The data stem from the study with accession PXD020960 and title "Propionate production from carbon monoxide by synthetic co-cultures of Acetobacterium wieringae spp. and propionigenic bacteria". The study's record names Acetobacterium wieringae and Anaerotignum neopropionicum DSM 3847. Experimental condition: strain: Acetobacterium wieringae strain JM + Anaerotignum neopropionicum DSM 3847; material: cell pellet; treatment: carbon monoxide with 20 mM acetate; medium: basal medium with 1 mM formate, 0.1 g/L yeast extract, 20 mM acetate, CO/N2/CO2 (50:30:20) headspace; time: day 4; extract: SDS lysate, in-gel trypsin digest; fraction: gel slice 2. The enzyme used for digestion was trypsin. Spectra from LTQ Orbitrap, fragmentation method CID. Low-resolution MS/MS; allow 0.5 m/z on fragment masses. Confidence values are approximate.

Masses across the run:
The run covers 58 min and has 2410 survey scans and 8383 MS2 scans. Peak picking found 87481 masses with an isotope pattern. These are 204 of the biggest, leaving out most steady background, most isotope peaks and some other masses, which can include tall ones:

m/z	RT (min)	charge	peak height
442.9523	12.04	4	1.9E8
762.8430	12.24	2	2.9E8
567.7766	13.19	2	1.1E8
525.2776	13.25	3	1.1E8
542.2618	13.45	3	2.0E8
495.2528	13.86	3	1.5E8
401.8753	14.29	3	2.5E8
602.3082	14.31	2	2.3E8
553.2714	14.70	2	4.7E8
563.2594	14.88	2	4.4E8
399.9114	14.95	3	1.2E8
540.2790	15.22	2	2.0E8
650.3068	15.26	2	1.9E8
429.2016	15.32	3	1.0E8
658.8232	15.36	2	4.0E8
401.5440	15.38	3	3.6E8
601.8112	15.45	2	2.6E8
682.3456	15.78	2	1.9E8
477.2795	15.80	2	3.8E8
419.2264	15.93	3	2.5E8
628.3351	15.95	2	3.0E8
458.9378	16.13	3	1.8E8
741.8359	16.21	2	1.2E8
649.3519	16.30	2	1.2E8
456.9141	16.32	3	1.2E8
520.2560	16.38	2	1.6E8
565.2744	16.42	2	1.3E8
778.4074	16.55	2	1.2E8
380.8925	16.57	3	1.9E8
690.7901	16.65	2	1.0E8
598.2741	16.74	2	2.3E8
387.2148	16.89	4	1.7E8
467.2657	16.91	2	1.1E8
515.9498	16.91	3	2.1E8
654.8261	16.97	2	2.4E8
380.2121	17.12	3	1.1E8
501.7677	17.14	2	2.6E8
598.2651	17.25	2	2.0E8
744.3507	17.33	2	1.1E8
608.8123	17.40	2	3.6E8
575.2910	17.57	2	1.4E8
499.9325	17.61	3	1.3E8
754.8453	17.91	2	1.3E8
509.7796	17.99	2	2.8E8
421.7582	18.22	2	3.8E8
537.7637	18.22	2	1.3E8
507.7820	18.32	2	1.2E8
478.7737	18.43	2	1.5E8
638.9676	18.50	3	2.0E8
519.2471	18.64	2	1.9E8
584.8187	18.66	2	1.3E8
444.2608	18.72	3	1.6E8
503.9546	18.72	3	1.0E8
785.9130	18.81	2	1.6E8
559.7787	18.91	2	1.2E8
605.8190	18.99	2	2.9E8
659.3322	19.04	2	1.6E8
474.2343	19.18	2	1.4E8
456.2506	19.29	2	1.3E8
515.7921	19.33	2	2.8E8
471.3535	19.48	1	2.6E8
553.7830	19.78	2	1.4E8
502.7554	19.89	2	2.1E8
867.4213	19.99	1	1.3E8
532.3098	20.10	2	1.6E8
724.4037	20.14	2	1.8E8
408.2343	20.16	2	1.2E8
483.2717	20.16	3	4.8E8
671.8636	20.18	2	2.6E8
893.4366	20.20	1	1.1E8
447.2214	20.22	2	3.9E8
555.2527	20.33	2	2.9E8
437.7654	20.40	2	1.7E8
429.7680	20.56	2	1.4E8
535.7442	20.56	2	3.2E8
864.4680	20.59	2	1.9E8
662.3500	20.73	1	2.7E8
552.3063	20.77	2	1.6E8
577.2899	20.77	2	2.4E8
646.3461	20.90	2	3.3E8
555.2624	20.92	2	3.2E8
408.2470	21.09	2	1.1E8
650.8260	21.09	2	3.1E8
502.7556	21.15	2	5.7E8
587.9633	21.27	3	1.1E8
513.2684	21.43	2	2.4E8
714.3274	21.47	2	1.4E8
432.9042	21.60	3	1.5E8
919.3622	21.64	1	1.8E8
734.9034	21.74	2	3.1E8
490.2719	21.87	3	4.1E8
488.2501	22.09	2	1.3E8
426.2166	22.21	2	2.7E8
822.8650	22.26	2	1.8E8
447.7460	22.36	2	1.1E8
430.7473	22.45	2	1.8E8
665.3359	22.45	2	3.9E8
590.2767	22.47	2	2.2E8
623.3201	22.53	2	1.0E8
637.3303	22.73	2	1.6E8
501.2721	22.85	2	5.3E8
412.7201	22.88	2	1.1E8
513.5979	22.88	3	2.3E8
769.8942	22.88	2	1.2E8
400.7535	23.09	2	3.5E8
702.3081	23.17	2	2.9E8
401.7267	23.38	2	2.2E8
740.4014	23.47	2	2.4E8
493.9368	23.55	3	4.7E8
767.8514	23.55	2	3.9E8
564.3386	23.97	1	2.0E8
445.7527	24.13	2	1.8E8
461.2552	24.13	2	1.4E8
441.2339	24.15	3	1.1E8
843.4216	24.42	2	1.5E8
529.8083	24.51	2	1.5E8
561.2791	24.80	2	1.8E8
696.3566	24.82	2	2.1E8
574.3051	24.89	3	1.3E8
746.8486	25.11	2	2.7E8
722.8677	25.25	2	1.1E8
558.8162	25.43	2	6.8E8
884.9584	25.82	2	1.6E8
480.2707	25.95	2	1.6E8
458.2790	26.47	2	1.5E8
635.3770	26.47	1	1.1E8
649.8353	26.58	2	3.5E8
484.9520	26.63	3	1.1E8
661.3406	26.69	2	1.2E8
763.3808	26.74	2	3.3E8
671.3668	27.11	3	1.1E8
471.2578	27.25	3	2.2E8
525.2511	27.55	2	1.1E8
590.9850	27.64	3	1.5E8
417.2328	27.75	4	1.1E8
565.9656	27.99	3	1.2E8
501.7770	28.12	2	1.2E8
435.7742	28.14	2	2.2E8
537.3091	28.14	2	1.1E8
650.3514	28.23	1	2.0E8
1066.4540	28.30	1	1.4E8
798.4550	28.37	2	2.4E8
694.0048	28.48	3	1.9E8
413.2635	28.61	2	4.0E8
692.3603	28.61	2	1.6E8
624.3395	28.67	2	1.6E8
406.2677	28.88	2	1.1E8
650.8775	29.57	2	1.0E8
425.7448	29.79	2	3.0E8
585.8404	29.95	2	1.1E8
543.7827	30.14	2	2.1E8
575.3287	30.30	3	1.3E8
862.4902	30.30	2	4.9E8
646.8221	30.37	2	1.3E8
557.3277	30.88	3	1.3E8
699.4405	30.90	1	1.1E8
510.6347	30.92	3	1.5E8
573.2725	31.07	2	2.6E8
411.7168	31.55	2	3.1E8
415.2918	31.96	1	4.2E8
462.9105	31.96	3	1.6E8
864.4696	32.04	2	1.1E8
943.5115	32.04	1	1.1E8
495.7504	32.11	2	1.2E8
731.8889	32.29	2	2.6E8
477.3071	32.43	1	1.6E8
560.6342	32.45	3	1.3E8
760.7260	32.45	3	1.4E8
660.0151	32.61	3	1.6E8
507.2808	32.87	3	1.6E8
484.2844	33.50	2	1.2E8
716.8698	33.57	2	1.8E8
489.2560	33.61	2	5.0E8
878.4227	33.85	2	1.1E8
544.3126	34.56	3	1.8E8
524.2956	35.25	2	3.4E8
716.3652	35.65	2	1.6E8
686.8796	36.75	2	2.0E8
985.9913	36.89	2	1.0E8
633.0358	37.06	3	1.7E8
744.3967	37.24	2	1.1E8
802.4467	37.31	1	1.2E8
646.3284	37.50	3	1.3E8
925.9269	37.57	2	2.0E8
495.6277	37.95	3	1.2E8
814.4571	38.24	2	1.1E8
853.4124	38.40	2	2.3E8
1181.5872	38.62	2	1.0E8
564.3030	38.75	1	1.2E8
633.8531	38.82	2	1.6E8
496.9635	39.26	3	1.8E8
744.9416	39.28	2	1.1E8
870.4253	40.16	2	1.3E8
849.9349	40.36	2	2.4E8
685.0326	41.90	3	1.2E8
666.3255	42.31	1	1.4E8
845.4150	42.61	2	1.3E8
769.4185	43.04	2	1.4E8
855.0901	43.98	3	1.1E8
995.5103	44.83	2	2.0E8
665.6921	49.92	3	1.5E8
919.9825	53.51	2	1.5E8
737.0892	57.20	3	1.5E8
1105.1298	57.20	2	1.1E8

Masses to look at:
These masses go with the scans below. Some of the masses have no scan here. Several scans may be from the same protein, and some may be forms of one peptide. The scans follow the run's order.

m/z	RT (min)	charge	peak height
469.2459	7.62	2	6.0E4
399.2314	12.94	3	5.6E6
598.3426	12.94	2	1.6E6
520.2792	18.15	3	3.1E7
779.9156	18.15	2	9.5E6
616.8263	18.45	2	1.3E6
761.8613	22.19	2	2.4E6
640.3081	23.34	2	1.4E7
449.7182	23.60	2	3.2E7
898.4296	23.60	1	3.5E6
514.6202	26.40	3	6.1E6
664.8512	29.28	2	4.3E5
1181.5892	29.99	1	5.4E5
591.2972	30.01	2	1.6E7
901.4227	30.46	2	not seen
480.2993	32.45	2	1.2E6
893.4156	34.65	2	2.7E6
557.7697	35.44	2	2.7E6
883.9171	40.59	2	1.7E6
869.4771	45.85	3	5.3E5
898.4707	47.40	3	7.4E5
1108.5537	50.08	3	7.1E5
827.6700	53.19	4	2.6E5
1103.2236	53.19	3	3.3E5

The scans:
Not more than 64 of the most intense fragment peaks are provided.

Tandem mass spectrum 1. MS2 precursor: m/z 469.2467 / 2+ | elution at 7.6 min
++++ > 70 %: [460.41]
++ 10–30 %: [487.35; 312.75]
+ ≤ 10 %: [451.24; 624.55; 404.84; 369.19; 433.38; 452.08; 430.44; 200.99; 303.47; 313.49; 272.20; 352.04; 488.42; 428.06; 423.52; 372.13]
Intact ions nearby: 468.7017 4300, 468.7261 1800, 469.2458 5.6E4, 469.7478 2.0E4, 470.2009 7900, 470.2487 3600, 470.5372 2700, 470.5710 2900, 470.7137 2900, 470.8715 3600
Call: EAIHGSAPR, probability 99%
From: Isocitrate/isopropylmalate dehydrogenase family protein (FXB42_09105, A0A5D0WPE9)
Fragment ions:
312.75  y6++
369.19  y7++
404.84  y8++
430.44  y4
433.38  b4-H2O
451.24  b4
452.08  b4 iso1
460.41  p-H2O++
487.35  y5
488.42  y5 iso1
624.55  y6

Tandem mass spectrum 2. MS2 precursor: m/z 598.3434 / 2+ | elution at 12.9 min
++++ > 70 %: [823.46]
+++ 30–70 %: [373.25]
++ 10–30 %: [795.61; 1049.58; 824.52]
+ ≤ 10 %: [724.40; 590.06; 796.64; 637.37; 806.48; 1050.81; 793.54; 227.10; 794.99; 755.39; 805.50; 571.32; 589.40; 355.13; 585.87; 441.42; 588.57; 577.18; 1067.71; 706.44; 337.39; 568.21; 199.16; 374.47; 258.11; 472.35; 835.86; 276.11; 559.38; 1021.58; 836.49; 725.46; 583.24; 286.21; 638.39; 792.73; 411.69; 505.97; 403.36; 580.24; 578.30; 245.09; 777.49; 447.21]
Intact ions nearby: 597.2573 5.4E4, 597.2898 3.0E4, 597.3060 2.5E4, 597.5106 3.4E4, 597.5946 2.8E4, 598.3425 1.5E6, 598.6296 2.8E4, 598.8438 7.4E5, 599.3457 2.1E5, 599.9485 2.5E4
Call: ANVRPVSVPEK, probability 99%
From: Isocitrate/isopropylmalate dehydrogenase family protein (FXB42_09105, A0A5D0WPE9)
Fragment ions:
258.11  y2-H2O
276.11  y2
355.13  y3-H2O
373.25  y3
472.35  y4
559.38  y5
589.40  p-H2O++
637.37  b6
638.39  b6 iso1
706.44  b7-H2O
724.40  b7
725.46  b7 iso1
755.39  y7
795.61  a8
805.50  b8-H2O
806.48  b8-NH3
823.46  b8
824.52  b8 iso1
1049.58  b10

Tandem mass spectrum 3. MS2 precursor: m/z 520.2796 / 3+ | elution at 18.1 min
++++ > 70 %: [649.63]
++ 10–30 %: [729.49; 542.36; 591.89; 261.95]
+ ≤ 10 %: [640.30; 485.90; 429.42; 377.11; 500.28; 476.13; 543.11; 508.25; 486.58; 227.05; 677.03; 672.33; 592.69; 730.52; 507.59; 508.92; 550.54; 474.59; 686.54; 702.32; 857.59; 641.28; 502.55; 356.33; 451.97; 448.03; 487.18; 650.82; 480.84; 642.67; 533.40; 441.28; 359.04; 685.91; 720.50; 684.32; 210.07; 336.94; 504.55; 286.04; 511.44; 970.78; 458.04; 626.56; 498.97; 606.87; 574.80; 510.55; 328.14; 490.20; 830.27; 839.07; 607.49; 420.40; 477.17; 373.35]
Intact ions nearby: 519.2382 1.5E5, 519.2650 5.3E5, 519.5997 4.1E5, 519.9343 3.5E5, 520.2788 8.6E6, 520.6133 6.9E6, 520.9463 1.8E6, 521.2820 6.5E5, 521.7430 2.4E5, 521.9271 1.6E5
Call: TC(cam)DVILKGPTTTPR, probability 99%
From: Isocitrate/isopropylmalate dehydrogenase family protein (FXB42_09105, A0A5D0WPE9)
Fragment ions:
261.95  b2
377.11  b3
429.42  y8++
476.13  b4
477.17  b4 iso1
485.90  y9++
542.36  y10++
591.89  y11++
640.30  y12-H2O++
649.63  y12++
672.33  y6
702.32  b6
729.49  y13++ or y7
857.59  y8

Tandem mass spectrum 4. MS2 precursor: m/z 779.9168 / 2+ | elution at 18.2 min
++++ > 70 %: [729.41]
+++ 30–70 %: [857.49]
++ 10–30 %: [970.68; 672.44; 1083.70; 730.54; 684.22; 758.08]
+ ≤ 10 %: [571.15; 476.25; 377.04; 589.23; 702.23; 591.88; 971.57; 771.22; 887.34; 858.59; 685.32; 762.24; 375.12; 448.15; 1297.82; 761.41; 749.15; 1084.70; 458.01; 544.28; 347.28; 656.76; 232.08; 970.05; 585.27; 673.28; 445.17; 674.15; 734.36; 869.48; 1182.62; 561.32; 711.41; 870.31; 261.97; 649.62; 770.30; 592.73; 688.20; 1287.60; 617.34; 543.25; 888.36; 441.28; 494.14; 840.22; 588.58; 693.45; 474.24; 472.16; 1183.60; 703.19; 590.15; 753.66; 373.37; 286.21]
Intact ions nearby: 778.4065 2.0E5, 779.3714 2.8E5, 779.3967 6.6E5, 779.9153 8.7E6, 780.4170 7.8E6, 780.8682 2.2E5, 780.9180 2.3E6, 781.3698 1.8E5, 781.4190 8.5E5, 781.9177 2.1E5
The same neutral mass as scan 3, at another charge and at about the same time. Shared peaks include scan 3's b3, b4, b6, y6, y8 and y11++.
Call: TC(cam)DVILKGPTTTPR, probability 99%
From: Isocitrate/isopropylmalate dehydrogenase family protein (FXB42_09105, A0A5D0WPE9)
Fragment ions:
377.04  b3
448.15  a4
458.01  b4-H2O
476.25  b4
571.15  b5-H2O
589.23  b5
590.15  b5 iso1
591.88  y11++
672.44  y6
673.28  y6 iso1
684.22  b6-H2O
685.32  b6-H2O iso1
702.23  b6
703.19  b6 iso1
729.41  y7
730.54  y7 iso1
857.49  y8
858.59  y8 iso1
887.34  b8
888.36  b8 iso1
970.68  y9
971.57  y9 iso1
1083.70  y10
1084.70  y10 iso1
1297.82  y12

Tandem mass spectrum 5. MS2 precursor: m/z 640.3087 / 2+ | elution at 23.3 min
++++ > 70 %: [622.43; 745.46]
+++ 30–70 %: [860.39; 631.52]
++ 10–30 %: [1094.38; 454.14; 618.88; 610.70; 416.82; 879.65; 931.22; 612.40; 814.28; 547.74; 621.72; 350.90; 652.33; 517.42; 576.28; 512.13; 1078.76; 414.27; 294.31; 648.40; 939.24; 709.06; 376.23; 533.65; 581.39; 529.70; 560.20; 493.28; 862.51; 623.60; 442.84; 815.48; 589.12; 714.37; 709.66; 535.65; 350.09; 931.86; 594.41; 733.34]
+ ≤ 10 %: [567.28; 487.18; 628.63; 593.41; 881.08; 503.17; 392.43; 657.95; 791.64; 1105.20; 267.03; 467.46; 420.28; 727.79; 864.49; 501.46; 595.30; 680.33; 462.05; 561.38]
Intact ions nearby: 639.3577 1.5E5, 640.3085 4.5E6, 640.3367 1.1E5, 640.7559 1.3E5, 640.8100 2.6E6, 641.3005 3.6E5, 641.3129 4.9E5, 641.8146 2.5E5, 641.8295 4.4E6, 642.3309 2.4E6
Call: GQYADPC(cam)SIIR, probability 99%
From: Isocitrate/isopropylmalate dehydrogenase family protein (FXB42_09105, A0A5D0WPE9)
Fragment ions:
420.28  b4
547.74  y9++
631.52  p-H2O++
648.40  y5
745.46  y6
860.39  y7
1094.38  y9

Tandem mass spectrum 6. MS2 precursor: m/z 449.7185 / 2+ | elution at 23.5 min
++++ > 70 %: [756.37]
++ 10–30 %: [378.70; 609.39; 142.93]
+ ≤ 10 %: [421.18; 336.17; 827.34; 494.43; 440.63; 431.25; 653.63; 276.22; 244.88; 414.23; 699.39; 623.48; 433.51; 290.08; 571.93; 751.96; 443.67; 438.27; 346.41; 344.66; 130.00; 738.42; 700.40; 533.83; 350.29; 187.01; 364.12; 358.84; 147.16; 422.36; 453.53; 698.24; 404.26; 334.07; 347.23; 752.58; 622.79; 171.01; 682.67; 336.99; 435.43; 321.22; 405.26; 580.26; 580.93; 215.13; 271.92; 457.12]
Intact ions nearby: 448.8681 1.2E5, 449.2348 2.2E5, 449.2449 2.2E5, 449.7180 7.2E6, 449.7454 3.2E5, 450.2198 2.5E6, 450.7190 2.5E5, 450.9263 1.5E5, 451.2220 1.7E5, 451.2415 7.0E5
Call: AAFDFAEK, probability 99%
From: Isocitrate/isopropylmalate dehydrogenase family protein (FXB42_09105, A0A5D0WPE9)
Fragment ions:
142.93  b2
276.22  y2
290.08  b3
378.70  y6++
414.23  y7++
440.63  p-H2O++
494.43  y4
609.39  y5
623.48  b6
756.37  y6
827.34  y7

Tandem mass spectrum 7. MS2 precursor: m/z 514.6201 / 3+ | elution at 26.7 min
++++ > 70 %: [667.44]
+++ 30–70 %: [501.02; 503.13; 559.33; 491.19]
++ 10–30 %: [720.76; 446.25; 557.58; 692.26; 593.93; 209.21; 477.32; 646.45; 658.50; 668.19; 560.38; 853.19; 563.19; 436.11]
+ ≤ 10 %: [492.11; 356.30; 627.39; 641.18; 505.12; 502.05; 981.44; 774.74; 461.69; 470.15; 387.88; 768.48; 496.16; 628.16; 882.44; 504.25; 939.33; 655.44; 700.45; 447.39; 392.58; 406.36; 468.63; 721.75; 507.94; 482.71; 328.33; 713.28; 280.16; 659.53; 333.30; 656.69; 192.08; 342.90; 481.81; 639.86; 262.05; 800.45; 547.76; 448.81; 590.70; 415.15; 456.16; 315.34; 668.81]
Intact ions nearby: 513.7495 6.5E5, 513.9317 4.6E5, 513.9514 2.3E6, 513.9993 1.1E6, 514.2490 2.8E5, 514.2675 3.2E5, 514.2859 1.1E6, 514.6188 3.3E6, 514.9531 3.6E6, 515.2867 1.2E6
Call: AHFGELIKEQLTR, probability 99%
From: Isocitrate/isopropylmalate dehydrogenase family protein (FXB42_09105, A0A5D0WPE9)
Fragment ions:
209.21  b2
356.30  b3
387.88  y6++
448.81  b8++
491.19  y12+++
501.02  y8++
593.93  y10++
646.45  y5
655.44  b6
658.50  y11-H2O++
667.44  y11++
768.48  b7
774.74  y6

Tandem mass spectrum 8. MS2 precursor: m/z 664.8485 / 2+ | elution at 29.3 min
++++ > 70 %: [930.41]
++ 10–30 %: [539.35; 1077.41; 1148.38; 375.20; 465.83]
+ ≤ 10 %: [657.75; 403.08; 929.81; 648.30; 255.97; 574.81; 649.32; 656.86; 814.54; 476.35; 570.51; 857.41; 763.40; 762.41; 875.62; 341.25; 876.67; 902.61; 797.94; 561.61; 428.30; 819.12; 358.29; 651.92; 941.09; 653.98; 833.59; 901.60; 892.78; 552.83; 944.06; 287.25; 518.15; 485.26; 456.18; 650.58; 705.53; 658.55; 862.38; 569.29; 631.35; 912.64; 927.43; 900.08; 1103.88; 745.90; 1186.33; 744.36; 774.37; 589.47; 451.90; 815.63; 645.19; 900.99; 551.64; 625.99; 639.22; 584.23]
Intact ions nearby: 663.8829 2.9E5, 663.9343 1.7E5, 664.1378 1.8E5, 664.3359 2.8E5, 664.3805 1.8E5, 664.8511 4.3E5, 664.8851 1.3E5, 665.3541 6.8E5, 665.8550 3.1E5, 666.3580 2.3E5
Call: unassigned

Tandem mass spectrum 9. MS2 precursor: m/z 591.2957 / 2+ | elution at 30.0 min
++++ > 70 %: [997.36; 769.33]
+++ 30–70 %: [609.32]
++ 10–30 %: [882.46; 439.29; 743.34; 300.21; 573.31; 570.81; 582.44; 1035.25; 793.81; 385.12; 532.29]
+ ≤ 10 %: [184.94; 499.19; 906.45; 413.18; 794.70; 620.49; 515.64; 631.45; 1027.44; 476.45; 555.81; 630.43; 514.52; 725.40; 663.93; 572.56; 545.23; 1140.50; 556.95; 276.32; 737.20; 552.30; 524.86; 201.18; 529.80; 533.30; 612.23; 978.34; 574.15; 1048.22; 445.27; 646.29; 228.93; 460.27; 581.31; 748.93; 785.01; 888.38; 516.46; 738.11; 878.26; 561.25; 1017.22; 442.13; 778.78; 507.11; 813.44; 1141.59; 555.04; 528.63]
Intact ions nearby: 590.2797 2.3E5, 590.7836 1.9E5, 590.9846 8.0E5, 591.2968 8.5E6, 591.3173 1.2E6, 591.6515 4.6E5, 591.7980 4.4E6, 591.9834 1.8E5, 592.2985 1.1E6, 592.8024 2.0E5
Call: ALDIC(cam)GLYEK, probability 99%
From: Isocitrate/isopropylmalate dehydrogenase family protein (FXB42_09105, A0A5D0WPE9)
Fragment ions:
184.94  b2
300.21  b3
385.12  y6++ or a4
413.18  b4
439.29  y3
499.19  y8++
545.23  a5
552.30  y4
555.81  y9++
573.31  b5
574.15  b5 iso1
582.44  p-H2O++
609.32  y5
612.23  b6-H2O
725.40  b7-H2O
743.34  b7
769.33  y6
882.46  y7
888.38  b8-H2O
906.45  b8
997.36  y8

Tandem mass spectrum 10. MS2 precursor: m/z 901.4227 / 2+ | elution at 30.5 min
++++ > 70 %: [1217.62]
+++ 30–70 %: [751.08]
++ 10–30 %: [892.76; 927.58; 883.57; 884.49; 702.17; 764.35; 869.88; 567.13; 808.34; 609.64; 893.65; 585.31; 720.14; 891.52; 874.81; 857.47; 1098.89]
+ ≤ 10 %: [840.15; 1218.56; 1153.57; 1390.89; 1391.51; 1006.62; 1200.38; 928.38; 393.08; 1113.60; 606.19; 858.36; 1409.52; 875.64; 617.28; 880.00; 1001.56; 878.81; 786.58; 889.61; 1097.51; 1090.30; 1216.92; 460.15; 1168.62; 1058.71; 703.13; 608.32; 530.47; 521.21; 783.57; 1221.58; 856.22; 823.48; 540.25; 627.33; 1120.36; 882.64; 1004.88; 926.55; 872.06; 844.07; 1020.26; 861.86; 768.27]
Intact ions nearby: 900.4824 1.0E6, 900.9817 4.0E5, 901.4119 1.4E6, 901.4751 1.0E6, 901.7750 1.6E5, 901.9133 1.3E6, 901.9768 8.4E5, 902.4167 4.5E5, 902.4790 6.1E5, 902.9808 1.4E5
Call: EGDPWPNIESANVAM(ox)R, probability 90%
From: Isocitrate/isopropylmalate dehydrogenase family protein (FXB42_09105, A0A5D0WPE9)
Fragment ions:
393.08  y3
567.13  b5-H2O
585.31  b5
606.19  y5
609.64  y11++
751.08  y13++
764.35  y7
768.27  a7
808.34  y14++
891.52  b8-H2O
892.76  p-H2O++
1006.62  y9
1097.51  a10
1168.62  a11
1217.62  y11
1218.56  y11 iso1
1409.52  b13

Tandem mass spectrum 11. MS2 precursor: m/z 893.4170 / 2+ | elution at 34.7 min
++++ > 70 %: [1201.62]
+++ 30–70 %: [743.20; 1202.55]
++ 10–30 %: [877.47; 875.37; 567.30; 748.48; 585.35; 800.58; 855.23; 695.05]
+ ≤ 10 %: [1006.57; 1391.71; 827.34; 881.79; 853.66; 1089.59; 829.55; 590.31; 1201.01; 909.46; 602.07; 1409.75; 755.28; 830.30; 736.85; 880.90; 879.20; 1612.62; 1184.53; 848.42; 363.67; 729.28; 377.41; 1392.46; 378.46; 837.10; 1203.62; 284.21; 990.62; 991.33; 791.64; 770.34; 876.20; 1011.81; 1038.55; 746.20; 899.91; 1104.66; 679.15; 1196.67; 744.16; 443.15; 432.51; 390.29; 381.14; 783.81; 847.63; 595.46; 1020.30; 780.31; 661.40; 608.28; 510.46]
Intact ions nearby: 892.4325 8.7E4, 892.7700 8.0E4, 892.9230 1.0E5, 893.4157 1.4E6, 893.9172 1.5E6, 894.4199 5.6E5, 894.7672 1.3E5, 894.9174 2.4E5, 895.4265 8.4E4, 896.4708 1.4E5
Relative to scan 10, the neutral mass is about 16.01 Da lighter. Recurring here: scan 10's b5 and b13. Shifted by that mass, divided by the ion's charge: that scan's y5 to 590.31, y7 to 748.48, y9 to 990.62, y11 to 1201.62, y13++ to 743.20.
Call: EGDPWPNIESANVAMR, probability 99%
From: Isocitrate/isopropylmalate dehydrogenase family protein (FXB42_09105, A0A5D0WPE9)
Fragment ions:
284.21  b3-H2O
381.14  b4-H2O
567.30  b5-H2O
585.35  b5
590.31  y5
661.40  y6
743.20  y13++
748.48  y7
800.58  y14++
877.47  y8
909.46  b8
990.62  y9
1038.55  b9
1104.66  y10
1184.53  y11-NH3
1196.67  b11
1201.62  y11
1202.55  y11 iso1
1391.71  b13-H2O
1409.75  b13

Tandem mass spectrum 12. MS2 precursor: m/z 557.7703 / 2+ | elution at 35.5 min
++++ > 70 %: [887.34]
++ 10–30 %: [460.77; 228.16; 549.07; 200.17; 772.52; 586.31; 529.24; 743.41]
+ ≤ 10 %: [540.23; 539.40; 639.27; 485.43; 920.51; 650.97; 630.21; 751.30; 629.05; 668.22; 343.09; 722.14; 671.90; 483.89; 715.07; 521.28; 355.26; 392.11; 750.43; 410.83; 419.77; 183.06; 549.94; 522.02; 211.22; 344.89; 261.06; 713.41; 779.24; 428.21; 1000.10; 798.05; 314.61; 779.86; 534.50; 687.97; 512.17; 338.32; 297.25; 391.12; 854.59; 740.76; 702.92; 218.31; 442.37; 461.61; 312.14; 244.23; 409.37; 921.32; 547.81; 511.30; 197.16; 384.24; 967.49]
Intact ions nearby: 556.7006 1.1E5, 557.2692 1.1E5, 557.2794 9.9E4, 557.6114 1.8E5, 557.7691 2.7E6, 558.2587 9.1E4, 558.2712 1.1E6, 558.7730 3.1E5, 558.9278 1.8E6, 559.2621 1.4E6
Call: NIDWTFYR, probability 99%
From: Isocitrate/isopropylmalate dehydrogenase family protein (FXB42_09105, A0A5D0WPE9)
Fragment ions:
200.17  a2
211.22  b2-NH3
228.16  b2
338.32  y2
343.09  b3
485.43  y3
511.30  b4-H2O
512.17  b4-NH3
529.24  b4
549.07  p-H2O++
586.31  y4
630.21  b5
772.52  y5
887.34  y6

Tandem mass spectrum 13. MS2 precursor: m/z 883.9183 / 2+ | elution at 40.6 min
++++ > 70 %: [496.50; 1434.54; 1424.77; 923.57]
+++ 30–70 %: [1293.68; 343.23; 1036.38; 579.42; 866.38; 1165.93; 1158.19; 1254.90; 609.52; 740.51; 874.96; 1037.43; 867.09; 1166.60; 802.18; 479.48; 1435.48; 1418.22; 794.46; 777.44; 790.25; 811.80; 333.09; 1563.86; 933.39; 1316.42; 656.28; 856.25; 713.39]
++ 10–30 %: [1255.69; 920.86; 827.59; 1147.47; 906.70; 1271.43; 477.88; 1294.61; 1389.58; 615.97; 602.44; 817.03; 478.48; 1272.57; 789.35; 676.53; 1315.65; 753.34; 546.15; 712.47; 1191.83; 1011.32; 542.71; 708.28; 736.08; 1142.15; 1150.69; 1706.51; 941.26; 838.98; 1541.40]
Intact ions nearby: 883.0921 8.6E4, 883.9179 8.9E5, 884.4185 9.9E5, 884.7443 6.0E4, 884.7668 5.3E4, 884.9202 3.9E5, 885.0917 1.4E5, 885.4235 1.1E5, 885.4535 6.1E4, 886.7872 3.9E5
Call: NEVMQEINEALYEGK, probability 98%
From: FAD-binding protein (ACWI_13420, A0A1F2PJL2)
Fragment ions:
333.09  y3
343.23  b3
496.50  y4
602.44  b5
609.52  y5
874.96  p-H2O++
923.57  y8
1036.38  y9
1037.43  y9 iso1
1165.93  y10
1271.43  b11
1272.57  b11 iso1
1293.68  y11
1294.61  y11 iso1
1424.77  y12
1434.54  b12
1435.48  b12 iso1
1563.86  b13

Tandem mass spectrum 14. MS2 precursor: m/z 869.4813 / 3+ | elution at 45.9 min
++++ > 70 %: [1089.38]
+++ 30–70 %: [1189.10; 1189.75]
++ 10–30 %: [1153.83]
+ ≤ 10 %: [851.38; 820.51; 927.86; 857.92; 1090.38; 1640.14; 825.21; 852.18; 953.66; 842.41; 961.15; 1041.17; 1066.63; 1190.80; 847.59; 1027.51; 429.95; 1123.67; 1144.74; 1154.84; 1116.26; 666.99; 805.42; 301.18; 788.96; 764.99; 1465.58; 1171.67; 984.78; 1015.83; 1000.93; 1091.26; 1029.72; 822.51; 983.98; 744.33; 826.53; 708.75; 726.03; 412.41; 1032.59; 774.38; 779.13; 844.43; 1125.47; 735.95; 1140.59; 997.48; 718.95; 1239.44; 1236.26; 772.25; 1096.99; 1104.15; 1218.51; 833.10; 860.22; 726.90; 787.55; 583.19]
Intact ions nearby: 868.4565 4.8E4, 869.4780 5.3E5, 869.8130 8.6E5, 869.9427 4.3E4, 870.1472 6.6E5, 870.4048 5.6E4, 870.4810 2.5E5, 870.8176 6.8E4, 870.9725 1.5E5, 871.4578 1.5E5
Call: TQAEPILVDGLGVGDIGNIVLNDRK, probability 90%
From: Ribonuclease J (rnjA, A0A1F2PJ26)
Fragment ions:
301.18  b3
666.99  b14-H2O++
820.51  y16++
927.86  y18++
953.66  y8-H2O
1089.38  y21++
1123.67  y10-H2O
1153.83  y22++
1189.10  y23++
1465.58  b15
1640.14  y16

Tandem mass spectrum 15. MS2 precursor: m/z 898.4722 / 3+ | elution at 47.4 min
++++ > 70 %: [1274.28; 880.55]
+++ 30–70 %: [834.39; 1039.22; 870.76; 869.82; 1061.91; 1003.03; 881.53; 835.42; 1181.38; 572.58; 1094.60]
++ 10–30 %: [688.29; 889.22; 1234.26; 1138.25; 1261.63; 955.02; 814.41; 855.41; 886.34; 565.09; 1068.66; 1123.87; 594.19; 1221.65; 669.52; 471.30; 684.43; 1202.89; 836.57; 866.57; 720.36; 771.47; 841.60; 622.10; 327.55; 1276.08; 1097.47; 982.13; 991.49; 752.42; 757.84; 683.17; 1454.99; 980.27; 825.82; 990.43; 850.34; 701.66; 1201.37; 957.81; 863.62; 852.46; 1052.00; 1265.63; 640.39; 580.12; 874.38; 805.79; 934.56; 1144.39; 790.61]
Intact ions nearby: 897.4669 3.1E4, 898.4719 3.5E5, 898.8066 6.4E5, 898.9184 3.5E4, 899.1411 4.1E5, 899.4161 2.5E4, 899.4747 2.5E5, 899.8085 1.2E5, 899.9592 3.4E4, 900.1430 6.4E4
Call: LSLSPDVGGELPEYIGYNTTVDLIK, probability 80%
From: FAD-binding protein (ACWI_13420, A0A1F2PJL2), if the peptide is right
Fragment ions:
471.30  y4-NH3
684.43  a7
688.29  y6
720.36  b14-H2O++
771.47  y7-H2O
814.41  b16++
869.82  y15++
934.56  y16++
991.49  y18++
1068.66  b11
1094.60  b21-H2O++
1138.25  y21-H2O++
1274.28  b24++

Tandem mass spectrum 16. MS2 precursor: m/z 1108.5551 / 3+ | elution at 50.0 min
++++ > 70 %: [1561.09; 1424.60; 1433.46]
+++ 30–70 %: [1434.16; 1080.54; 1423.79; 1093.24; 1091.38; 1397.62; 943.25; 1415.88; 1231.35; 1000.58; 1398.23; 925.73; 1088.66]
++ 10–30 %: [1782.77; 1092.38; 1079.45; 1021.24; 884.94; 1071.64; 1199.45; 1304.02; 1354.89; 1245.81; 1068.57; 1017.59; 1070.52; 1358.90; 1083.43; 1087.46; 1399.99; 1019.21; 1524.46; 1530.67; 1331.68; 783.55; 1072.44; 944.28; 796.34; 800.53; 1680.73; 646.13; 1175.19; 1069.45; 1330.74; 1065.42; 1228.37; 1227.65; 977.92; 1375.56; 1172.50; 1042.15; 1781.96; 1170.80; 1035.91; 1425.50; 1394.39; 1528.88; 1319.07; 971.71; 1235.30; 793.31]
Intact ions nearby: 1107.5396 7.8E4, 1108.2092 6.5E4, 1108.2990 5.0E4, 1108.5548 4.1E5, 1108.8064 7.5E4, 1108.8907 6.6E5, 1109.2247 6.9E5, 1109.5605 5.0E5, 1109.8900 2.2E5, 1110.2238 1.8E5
Call: VM(ox)VLPNLYGDILTDEAAEFQGGVGTAGSANIGK, probability 60%
From: Isocitrate/isopropylmalate dehydrogenase family protein (FXB42_09105, A0A5D0WPE9), if the peptide is right
Fragment ions:
783.55  b7
800.53  y9-H2O
1071.64  y13-NH3
1088.66  y13
1330.74  b26-H2O++
1433.46  y29++
1561.09  b31++

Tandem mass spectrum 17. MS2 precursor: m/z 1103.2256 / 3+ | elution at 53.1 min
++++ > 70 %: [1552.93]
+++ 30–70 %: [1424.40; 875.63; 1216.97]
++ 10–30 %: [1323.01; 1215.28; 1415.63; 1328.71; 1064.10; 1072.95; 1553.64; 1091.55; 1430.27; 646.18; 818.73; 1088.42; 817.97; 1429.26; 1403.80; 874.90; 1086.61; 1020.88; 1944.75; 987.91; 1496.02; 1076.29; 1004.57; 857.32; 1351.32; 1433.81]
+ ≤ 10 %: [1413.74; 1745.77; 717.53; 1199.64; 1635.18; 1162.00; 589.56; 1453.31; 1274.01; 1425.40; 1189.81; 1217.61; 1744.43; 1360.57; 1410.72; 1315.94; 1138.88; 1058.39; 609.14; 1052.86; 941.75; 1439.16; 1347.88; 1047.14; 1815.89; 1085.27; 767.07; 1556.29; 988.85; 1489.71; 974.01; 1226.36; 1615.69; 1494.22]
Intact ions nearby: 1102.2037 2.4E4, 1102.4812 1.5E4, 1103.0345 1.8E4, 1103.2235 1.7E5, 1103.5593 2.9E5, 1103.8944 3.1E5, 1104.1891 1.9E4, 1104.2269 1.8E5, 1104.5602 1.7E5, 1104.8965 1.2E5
Call: VMVLPNLYGDILTDEAAEFQGGVGTAGSANIGK, probability 99%
From: Isocitrate/isopropylmalate dehydrogenase family protein (FXB42_09105, A0A5D0WPE9)
Fragment ions:
589.56  y6
609.14  y14++
646.18  y7
717.53  y8
817.97  y18++
857.32  y10-H2O
875.63  y10
1088.42  y13
1189.81  y25++
1199.64  y14-NH3
1216.97  b23++
1328.71  b12
1351.32  b27-H2O++
1403.80  b28++
1424.40  y29-H2O++
1430.27  b29-H2O++
1439.16  b29++
1489.71  y30++
1496.02  b30++
1552.93  b31++
1815.89  b17
1944.75  b18

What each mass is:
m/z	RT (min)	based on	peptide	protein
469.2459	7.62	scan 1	EAIHGSAPR	Isocitrate/isopropylmalate dehydrogenase family protein (A0A5D0WPE9)
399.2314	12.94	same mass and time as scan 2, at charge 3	ANVRPVSVPEK	Isocitrate/isopropylmalate dehydrogenase family protein (A0A5D0WPE9)
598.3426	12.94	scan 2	ANVRPVSVPEK	Isocitrate/isopropylmalate dehydrogenase family protein (A0A5D0WPE9)
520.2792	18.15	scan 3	TC(cam)DVILKGPTTTPR	Isocitrate/isopropylmalate dehydrogenase family protein (A0A5D0WPE9)
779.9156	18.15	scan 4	TC(cam)DVILKGPTTTPR	Isocitrate/isopropylmalate dehydrogenase family protein (A0A5D0WPE9)
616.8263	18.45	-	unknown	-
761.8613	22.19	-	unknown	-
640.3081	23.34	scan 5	GQYADPC(cam)SIIR	Isocitrate/isopropylmalate dehydrogenase family protein (A0A5D0WPE9)
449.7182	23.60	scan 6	AAFDFAEK	Isocitrate/isopropylmalate dehydrogenase family protein (A0A5D0WPE9)
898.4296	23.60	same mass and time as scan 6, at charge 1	AAFDFAEK	Isocitrate/isopropylmalate dehydrogenase family protein (A0A5D0WPE9)
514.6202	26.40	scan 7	AHFGELIKEQLTR	Isocitrate/isopropylmalate dehydrogenase family protein (A0A5D0WPE9)
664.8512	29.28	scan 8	unknown	-
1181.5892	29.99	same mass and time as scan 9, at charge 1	ALDIC(cam)GLYEK	Isocitrate/isopropylmalate dehydrogenase family protein (A0A5D0WPE9)
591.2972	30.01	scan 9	ALDIC(cam)GLYEK	Isocitrate/isopropylmalate dehydrogenase family protein (A0A5D0WPE9)
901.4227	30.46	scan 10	EGDPWPNIESANVAM(ox)R	Isocitrate/isopropylmalate dehydrogenase family protein (A0A5D0WPE9)
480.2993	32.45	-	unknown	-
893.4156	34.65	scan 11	EGDPWPNIESANVAMR	Isocitrate/isopropylmalate dehydrogenase family protein (A0A5D0WPE9)
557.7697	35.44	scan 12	NIDWTFYR	Isocitrate/isopropylmalate dehydrogenase family protein (A0A5D0WPE9)
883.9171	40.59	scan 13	NEVMQEINEALYEGK	FAD-binding protein (A0A1F2PJL2)
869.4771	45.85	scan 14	TQAEPILVDGLGVGDIGNIVLNDRK	rnjA
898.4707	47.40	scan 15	LSLSPDVGGELPEYIGYNTTVDLIK (uncertain)	FAD-binding protein (A0A1F2PJL2), if the peptide is right
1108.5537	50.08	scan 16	VM(ox)VLPNLYGDILTDEAAEFQGGVGTAGSANIGK (uncertain)	Isocitrate/isopropylmalate dehydrogenase family protein (A0A5D0WPE9), if the peptide is right
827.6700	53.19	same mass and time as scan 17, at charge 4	VMVLPNLYGDILTDEAAEFQGGVGTAGSANIGK	Isocitrate/isopropylmalate dehydrogenase family protein (A0A5D0WPE9)
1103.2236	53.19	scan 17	VMVLPNLYGDILTDEAAEFQGGVGTAGSANIGK	Isocitrate/isopropylmalate dehydrogenase family protein (A0A5D0WPE9)

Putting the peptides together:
- Scans 1, 2, 3, 4, 5, 6, 7, 9, 10, 11, 12 and 17: 10 peptides of Isocitrate/isopropylmalate dehydrogenase family protein (FXB42_09105, A0A5D0WPE9). These scans cover residues 11-23, 107-136, 143-161, 199-206, 267-299, 305-313, 320-330 and 351-360 of its 397 residues. Scan 16 may belong here too.